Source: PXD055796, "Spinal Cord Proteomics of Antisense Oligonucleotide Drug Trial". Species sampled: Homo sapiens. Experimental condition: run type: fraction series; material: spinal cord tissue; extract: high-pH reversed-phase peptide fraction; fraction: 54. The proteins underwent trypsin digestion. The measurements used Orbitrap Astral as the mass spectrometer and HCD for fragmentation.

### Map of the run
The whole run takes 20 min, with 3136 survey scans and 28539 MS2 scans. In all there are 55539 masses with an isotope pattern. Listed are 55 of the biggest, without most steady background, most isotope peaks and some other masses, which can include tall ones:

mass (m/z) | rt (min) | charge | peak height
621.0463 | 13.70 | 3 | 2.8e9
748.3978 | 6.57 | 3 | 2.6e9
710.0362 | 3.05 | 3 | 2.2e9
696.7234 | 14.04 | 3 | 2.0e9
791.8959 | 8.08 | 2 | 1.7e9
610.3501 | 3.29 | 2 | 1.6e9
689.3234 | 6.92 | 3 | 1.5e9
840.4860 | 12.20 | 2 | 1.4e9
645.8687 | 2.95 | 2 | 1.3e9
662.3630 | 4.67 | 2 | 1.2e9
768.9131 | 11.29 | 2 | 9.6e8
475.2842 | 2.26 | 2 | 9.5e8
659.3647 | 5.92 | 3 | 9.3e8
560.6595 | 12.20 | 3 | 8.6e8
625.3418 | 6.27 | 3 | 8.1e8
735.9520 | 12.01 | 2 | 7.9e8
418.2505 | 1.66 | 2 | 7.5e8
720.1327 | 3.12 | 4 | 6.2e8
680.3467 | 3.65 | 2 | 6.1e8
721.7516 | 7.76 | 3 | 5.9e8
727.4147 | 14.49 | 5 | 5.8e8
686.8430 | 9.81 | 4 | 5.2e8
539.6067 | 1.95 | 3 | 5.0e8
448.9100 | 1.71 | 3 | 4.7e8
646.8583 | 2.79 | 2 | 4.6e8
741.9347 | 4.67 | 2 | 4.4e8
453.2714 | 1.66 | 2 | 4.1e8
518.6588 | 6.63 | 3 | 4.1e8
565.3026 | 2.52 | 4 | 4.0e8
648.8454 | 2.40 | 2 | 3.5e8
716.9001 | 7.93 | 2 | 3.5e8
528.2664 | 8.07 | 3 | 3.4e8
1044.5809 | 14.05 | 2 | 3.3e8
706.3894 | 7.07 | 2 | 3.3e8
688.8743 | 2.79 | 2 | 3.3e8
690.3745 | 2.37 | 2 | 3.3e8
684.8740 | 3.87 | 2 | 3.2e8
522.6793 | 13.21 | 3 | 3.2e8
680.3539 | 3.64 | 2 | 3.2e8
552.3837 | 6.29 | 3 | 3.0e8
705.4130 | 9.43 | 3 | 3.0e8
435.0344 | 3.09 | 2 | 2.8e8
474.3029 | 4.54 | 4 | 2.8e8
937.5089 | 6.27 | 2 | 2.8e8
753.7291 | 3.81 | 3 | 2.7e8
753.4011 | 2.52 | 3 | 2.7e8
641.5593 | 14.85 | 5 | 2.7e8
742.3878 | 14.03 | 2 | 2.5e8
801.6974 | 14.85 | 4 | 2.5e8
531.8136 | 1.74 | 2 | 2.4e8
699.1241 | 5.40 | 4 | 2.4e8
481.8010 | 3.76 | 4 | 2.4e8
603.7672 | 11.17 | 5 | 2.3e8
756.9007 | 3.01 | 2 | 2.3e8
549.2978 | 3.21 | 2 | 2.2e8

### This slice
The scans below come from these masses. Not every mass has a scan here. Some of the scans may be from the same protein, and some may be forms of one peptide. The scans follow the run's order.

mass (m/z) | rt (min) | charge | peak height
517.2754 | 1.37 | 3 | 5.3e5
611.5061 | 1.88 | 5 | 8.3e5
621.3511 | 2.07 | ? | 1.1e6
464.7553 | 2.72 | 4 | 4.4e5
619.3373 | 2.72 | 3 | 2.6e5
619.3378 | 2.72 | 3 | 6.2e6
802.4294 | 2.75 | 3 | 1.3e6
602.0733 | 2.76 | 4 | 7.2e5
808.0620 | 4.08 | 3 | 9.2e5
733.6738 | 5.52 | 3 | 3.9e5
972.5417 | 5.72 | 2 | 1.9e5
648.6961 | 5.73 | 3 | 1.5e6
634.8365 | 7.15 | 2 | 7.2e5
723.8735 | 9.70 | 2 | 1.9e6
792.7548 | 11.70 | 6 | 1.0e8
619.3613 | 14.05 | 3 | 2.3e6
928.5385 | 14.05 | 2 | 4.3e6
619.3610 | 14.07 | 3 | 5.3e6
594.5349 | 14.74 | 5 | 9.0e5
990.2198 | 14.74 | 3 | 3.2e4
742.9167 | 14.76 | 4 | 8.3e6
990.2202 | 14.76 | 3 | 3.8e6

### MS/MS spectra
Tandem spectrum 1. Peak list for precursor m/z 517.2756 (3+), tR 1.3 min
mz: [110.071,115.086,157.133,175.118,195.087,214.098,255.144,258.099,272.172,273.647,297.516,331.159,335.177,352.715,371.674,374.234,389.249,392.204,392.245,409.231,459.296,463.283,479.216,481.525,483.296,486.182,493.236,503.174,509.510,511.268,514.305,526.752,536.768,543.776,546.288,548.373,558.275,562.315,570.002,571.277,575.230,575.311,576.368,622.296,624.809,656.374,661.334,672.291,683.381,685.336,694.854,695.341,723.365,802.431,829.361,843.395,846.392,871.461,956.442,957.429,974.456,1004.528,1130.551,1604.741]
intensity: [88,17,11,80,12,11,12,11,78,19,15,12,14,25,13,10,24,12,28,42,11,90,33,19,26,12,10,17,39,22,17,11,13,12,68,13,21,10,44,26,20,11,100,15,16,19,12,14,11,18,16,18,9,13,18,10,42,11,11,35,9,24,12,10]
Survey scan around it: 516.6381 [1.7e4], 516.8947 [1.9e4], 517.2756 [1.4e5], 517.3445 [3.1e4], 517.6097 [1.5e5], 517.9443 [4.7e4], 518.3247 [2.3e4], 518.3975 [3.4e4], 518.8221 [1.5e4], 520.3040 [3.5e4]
Rank 1: (+304.21)-SAIQANDHHPR (0.99)
From: Cationic amino acid transporter 2 (SLC7A2, P52569)
Fragment ions: 110.071: immonium H, 175.118: y1, 255.144: y2-NH3, 272.172: y2, 273.647: y4²⁺, 331.159: y5²⁺, 392.204: y3-NH3, 392.245: b1, 409.231: y3, 463.283: b2, 479.216: y8-NH3²⁺, 511.268: prec-H2O³⁺, 546.288: y4, 548.373: a3, 571.277: y10-NH3²⁺, 576.368: b3, 829.361: y7-NH3, 846.392: y7, 956.442: y8-H2O, 957.429: y8-NH3, 974.456: y8, 1004.528: b7

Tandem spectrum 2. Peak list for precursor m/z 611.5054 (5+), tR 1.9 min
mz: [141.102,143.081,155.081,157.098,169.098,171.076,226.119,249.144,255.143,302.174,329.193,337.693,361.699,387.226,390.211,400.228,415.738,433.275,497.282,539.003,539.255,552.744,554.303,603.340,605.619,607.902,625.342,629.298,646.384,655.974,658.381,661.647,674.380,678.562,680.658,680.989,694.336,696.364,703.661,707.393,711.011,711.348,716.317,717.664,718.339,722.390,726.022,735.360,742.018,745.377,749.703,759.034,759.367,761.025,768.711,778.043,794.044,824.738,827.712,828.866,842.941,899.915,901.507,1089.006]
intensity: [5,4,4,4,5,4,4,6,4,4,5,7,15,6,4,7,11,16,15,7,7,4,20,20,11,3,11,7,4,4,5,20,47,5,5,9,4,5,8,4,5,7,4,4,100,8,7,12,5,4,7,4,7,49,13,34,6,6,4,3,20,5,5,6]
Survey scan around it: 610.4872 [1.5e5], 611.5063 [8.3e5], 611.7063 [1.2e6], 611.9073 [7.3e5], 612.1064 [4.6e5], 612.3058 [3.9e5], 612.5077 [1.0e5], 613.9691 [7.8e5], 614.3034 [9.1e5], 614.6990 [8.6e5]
Rank 1: none found

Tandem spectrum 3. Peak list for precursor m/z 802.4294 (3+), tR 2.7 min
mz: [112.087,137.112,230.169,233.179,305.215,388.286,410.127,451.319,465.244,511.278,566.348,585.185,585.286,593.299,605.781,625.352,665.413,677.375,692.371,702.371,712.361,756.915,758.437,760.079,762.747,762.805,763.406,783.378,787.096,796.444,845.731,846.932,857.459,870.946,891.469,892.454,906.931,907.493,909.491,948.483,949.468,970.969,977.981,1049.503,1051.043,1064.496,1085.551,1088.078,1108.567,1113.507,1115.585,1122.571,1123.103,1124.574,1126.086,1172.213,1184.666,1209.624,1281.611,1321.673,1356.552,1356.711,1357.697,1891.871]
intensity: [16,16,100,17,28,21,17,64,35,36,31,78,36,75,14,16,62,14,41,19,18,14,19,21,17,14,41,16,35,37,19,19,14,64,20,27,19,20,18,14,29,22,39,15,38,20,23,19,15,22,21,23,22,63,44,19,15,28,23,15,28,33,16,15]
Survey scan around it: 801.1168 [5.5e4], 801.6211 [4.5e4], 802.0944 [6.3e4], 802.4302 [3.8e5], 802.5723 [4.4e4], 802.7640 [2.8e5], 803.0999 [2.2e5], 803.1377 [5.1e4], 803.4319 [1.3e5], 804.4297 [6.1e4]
Rank 1: (+304.21)-C(+57.02)QVAEGDK(+304.21)EDVDK(+304.21) (0.99)
From: Aldehyde dehydrogenase, mitochondrial (ALDH2, P05091)
Fragment ions: 305.215: tag ion, 451.319: y1, 465.244: b1, 566.348: y2, 593.299: b2, 665.413: y3, 677.375: internal-DK(+304.21)E, 692.371: b3, 763.406: b4, 857.459: y10²⁺, 870.946: b10²⁺, 891.469: y5-H2O, 892.454: b5, 909.491: y5, 949.468: b6, 977.981: b12²⁺, 1064.496: b7

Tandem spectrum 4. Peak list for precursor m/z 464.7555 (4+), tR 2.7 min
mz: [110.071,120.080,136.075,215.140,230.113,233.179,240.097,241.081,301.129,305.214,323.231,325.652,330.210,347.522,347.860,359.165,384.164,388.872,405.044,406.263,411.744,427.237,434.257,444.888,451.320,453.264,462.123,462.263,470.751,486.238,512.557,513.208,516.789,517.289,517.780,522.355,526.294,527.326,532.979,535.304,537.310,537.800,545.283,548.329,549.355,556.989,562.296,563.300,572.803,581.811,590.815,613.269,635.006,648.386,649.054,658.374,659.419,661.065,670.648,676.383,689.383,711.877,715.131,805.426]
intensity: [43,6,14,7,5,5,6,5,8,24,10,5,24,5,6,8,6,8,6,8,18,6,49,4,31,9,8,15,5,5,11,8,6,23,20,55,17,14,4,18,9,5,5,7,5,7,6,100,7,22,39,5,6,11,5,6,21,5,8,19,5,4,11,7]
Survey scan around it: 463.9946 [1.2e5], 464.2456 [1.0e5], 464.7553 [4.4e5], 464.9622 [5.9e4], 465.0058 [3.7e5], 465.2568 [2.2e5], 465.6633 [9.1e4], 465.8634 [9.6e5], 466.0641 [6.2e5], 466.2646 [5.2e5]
Rank 1: (+304.21)-EELEQTYHAK(+304.21) (0.99)
From: Lamin-B1 (LMNB1, P20700)
Fragment ions: 110.071: immonium H, 136.075: immonium Y, 230.113: internal-QT, 301.129: internal-YH, 305.214: tag ion, 330.210: y3²⁺, 406.263: a1, 411.744: y4²⁺, 434.257: b1, 451.320: y1, 453.264: y5-H2O²⁺, 462.263: y5²⁺, 517.289: y6-H2O²⁺, 517.780: y6-NH3²⁺, 522.355: y2, 526.294: y6²⁺, 535.304: a2, 545.283: b2-H2O, 563.300: b2, 581.811: y7-H2O²⁺, 590.815: y7²⁺, 648.386: a3, 658.374: b3-H2O, 659.419: y3, 676.383: b3, 711.877: y9²⁺, 805.426: b4

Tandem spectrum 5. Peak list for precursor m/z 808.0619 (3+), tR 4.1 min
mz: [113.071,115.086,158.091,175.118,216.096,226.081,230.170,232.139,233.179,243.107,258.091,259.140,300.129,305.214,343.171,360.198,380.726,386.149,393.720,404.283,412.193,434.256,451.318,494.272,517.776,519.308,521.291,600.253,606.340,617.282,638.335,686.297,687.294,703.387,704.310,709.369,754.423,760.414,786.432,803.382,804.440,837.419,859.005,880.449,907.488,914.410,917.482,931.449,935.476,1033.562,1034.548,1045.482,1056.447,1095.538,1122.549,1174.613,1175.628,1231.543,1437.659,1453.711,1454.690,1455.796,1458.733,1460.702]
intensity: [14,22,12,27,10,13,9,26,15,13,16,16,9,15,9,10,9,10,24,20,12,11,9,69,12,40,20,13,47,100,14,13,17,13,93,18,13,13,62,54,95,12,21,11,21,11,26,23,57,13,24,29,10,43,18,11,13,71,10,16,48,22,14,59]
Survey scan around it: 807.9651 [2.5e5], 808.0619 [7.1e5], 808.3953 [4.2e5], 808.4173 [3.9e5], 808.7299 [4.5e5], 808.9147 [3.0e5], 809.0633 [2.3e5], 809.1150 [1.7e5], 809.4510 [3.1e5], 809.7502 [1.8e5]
Rank 1: (+304.21)-VDSPTMVRGENQVSPC(+57.02)QGR with an M+1 precursor (0.85); else (+304.21)-VDSPTMVRGEN(+0.98)QVSPC(+57.02)QGR (0.05)
The 1 Da shift has two readings: isotope or deamidation.
From: Urea transporter 1 (SLC14A1, Q13336)
Fragment ions (first sequence): 158.091: y1-NH3, 175.118: y1, 232.139: y2, 243.107: internal-NQ, 258.091: internal-PC(+57.02), 305.214: tag ion, 343.171: y3-NH3, 360.198: y3, 386.149: internal-PC(+57.02)Q, 404.283: b1, 519.308: b2, 600.253: y5-NH3, 606.340: b3, 617.282: y5, 686.297: y6-H2O, 687.294: y6-NH3, 703.387: b4, 704.310: y6, 786.432: b5-H2O, 803.382: y7, 804.440: b5, 907.488: a6, 914.410: y8-NH3, 917.482: b6-H2O, 931.449: y8, 935.476: b6, 1034.548: b7, 1045.482: y9, 1095.538: b17²⁺, 1231.543: y11

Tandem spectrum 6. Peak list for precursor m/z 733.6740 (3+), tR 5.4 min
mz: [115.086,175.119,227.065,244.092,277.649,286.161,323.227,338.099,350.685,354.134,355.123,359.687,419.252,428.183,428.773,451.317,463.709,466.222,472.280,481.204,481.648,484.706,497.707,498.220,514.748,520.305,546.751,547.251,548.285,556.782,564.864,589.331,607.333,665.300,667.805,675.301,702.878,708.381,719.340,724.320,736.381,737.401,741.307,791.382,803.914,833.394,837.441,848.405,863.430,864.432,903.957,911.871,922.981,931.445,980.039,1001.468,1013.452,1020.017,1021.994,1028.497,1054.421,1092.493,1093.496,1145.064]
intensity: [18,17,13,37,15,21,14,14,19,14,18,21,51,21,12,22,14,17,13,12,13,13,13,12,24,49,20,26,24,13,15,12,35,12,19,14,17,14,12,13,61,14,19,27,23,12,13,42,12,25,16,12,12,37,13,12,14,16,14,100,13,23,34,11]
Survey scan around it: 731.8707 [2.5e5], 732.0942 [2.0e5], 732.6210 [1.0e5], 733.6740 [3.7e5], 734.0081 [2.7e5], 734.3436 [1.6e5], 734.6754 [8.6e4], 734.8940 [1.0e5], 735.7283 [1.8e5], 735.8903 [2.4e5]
Rank 1: (+304.21)-NTSEQDQPM(+15.99)GGWEMIR (0.99)
From: Lamin-B1 (LMNB1, P20700)
Fragment ions: 175.119: y1, 419.252: b1, 466.222: y8-CH4SO²⁺, 498.220: y8²⁺, 514.748: y9-CH4SO²⁺, 520.305: b2, 546.751: y9²⁺, 547.251: y9²⁺+i, 548.285: y4, 589.331: b3-H2O, 607.333: b3, 708.381: a4, 719.340: b4-NH3, 736.381: b4, 791.382: y6, 848.405: y7, 864.432: b5, 931.445: y8-CH4SO, 1028.497: y9-CH4SO, 1092.493: y9

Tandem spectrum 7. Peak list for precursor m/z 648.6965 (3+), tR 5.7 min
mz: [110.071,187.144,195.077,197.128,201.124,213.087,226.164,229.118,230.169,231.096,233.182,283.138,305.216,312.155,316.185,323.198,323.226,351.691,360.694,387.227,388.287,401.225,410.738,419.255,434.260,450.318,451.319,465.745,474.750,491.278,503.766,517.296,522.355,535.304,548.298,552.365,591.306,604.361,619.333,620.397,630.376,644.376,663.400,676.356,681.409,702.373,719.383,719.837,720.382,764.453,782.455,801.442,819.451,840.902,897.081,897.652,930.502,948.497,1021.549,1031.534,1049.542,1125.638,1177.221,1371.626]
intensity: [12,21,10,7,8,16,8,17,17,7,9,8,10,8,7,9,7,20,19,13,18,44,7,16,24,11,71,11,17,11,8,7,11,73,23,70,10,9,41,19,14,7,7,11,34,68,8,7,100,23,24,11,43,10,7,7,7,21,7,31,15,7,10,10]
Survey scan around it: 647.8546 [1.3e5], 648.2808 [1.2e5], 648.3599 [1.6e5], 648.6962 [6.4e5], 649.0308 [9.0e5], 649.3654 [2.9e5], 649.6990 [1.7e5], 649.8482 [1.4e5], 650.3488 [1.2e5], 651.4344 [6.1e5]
Rank 1: (+304.21)-NEATVETLTETK(+304.21) (0.99)
From: ATP-dependent RNA helicase DDX24 (DDX24, Q9GZR7)
Fragment ions: 201.124: internal-TV, 213.087: internal-ET-H2O, 226.164: y1²⁺, 229.118: internal-VE, 231.096: internal-ET, 305.216: tag ion, 316.185: internal-TLT, 419.255: b1, 451.319: y1, 548.298: b2, 552.365: y2, 619.333: b3, 663.400: y3-H2O, 681.409: y3, 702.373: b4-H2O, 720.382: b4, 764.453: y4-H2O, 782.455: y4, 801.442: b5-H2O, 819.451: b5, 948.497: b6, 1021.549: a7, 1031.534: b7-H2O, 1049.542: b7, 1125.638: y7

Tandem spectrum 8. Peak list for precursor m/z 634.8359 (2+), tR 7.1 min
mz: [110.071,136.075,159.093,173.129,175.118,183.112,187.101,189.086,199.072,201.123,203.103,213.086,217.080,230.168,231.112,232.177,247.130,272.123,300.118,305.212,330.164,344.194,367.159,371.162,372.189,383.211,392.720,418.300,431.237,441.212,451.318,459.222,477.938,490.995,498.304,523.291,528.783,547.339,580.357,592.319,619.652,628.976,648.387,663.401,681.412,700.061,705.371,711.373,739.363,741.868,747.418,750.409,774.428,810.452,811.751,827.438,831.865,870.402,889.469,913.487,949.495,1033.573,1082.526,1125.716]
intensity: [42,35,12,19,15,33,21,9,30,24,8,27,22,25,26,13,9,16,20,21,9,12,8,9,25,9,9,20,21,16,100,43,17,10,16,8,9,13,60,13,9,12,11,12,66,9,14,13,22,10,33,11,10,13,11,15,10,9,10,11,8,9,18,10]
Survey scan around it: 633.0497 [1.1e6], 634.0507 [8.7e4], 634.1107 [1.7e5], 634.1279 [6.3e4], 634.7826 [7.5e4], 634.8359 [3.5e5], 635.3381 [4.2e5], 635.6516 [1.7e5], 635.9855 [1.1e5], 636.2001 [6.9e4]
Rank 1: no peptide assigned

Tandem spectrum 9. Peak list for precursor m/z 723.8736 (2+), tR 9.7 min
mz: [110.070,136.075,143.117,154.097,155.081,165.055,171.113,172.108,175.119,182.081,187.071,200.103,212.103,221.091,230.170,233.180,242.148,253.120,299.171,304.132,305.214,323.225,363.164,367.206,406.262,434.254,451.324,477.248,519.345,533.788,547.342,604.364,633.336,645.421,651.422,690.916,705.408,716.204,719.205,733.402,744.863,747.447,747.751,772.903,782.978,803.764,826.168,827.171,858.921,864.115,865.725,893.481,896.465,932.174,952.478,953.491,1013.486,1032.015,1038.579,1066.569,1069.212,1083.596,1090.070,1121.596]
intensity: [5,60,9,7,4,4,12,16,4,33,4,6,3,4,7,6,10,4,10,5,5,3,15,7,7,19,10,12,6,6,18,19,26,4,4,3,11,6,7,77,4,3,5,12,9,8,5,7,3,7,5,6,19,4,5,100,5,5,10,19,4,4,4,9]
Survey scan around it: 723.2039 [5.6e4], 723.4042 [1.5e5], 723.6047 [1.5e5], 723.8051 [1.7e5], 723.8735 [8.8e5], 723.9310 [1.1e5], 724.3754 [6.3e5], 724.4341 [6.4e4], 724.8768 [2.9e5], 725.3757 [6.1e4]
Rank 1: (+304.21)-ELGEYGLQAY (0.99)
From: Aldehyde dehydrogenase, mitochondrial (ALDH2, P05091)
Fragment ions: 136.075: immonium Y, 143.117: internal-LG-CO, 171.113: internal-LG, 172.108: internal-QA-CO, 182.081: y1, 187.071: internal-GE, 200.103: internal-QA, 221.091: internal-YG, 242.148: internal-LQ, 253.120: y2, 299.171: internal-GLQ, 305.214: tag ion, 363.164: y3-H2O, 406.262: a1, 434.254: b1, 519.345: a2, 547.342: b2, 604.364: b3, 705.408: a4, 733.402: b4, 896.465: b5, 953.491: b6, 1013.486: y9, 1038.579: a7, 1066.569: b7

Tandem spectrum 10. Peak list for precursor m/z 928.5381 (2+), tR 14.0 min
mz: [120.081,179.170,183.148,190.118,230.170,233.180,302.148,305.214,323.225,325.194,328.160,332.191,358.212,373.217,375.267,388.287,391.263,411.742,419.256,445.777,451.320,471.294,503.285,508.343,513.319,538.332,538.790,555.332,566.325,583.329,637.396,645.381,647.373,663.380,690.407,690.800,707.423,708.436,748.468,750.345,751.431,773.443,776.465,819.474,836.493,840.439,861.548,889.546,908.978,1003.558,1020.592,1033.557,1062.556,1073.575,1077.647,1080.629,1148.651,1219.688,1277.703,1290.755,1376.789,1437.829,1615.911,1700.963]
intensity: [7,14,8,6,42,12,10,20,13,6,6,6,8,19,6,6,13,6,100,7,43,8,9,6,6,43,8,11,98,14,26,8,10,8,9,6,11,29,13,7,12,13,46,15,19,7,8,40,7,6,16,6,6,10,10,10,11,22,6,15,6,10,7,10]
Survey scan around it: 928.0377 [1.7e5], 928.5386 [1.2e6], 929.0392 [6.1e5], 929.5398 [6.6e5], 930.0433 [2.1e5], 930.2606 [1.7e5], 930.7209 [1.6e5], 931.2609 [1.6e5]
Rank 1: (+304.21)-NFPLLMQAWK(+304.21) (0.99)
From: Aldehyde dehydrogenase, mitochondrial (ALDH2, P05091)
Fragment ions: 120.081: immonium F, 305.214: tag ion, 358.212: internal-FPL, 391.263: a1, 419.256: b1, 451.320: y1, 471.294: internal-FPLL, 538.332: a2, 566.325: b2, 583.329: internal-PLLMQ, 637.396: y2, 663.380: b3, 708.436: y3, 748.468: a4, 776.465: b4, 819.474: y4-NH3, 836.493: y4, 861.548: a5, 889.546: b5, 1003.558: b6-NH3, 1020.592: b6, 1080.629: y6, 1148.651: b7, 1219.688: b8, 1290.755: y8, 1437.829: y9

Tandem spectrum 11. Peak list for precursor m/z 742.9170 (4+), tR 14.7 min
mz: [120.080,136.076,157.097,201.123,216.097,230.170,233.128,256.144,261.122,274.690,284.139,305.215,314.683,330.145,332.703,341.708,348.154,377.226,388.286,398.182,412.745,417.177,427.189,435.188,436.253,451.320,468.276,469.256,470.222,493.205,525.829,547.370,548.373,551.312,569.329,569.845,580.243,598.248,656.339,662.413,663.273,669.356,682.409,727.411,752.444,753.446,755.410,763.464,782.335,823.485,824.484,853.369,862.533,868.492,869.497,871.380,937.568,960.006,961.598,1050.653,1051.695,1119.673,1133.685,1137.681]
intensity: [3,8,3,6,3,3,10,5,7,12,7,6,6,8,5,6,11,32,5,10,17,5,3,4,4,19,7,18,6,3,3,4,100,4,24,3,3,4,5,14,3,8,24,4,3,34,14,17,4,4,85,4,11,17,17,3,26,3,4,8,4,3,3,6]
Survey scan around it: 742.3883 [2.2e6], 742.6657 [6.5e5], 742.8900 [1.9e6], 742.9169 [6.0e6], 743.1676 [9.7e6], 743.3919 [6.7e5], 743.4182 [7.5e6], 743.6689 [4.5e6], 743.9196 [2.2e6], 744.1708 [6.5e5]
Rank 1: (+304.21)-YTIAALLSPYSYSTTAVVTNPK(+304.21) (0.99)
From: Transthyretin (TTR, P02766)
Fragment ions: 136.076: immonium Y, 201.123: internal-LS, 216.097: internal-TN, 233.128: internal-PY-CO, 261.122: internal-PY, 274.690: y2²⁺, 305.215: tag ion, 330.145: internal-SPY-H2O, 348.154: internal-SPY, 435.188: internal-SPYS, 451.320: y1, 468.276: b1, 548.373: y2, 551.312: b2-H2O, 569.329: b2, 598.248: internal-PYSYS, 662.413: y3, 682.409: b3, 753.446: b4, 763.464: y4, 824.484: b5, 862.533: y5, 937.568: b6, 960.006: y15²⁺, 961.598: y6, 1050.653: b7, 1119.673: b8-H2O, 1133.685: y8, 1137.681: b8

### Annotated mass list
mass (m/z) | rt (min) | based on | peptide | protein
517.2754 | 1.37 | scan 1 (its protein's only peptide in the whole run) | (+304.21)-SAIQANDHHPR | SLC7A2 (rests on one peptide)
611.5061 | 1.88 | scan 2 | unknown | -
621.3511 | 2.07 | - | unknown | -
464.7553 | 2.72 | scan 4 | (+304.21)-EELEQTYHAK(+304.21) | LMNB1
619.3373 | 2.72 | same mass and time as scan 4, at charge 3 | (+304.21)-EELEQTYHAK(+304.21) | LMNB1
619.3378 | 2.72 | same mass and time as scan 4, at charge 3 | (+304.21)-EELEQTYHAK(+304.21) | LMNB1
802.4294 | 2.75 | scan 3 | (+304.21)-C(+57.02)QVAEGDK(+304.21)EDVDK(+304.21) | ALDH2
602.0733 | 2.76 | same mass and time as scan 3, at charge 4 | (+304.21)-C(+57.02)QVAEGDK(+304.21)EDVDK(+304.21) | ALDH2
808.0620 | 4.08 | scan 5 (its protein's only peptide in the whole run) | (+304.21)-VDSPTMVRGENQVSPC(+57.02)QGR with an M+1 precursor | SLC14A1 (rests on one peptide)
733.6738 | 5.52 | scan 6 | (+304.21)-NTSEQDQPM(+15.99)GGWEMIR | LMNB1
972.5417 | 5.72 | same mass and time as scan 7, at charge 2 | (+304.21)-NEATVETLTETK(+304.21) | DDX24
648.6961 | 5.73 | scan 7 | (+304.21)-NEATVETLTETK(+304.21) | DDX24
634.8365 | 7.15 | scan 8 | unknown | -
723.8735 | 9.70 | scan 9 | (+304.21)-ELGEYGLQAY | ALDH2
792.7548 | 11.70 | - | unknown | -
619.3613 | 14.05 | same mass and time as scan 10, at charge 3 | (+304.21)-NFPLLMQAWK(+304.21) | ALDH2
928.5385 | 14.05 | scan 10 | (+304.21)-NFPLLMQAWK(+304.21) | ALDH2
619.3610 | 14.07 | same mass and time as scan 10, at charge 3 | (+304.21)-NFPLLMQAWK(+304.21) | ALDH2
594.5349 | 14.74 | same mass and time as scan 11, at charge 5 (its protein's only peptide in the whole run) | (+304.21)-YTIAALLSPYSYSTTAVVTNPK(+304.21) | TTR (rests on one peptide)
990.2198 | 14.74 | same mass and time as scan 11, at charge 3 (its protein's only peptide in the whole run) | (+304.21)-YTIAALLSPYSYSTTAVVTNPK(+304.21) | TTR (rests on one peptide)
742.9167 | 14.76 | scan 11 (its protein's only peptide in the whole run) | (+304.21)-YTIAALLSPYSYSTTAVVTNPK(+304.21) | TTR (rests on one peptide)
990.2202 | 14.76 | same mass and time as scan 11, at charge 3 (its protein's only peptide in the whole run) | (+304.21)-YTIAALLSPYSYSTTAVVTNPK(+304.21) | TTR (rests on one peptide)

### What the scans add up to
- Scans 3, 9 and 10: 3 peptides of Aldehyde dehydrogenase, mitochondrial (ALDH2, P05091). These scans cover residues 66-78, 186-195 and 493-502 of its 517 residues.
- Scans 4 and 6: 2 peptides of Lamin-B1 (LMNB1, P20700). These scans cover residues 262-271 and 458-473 of its 586 residues.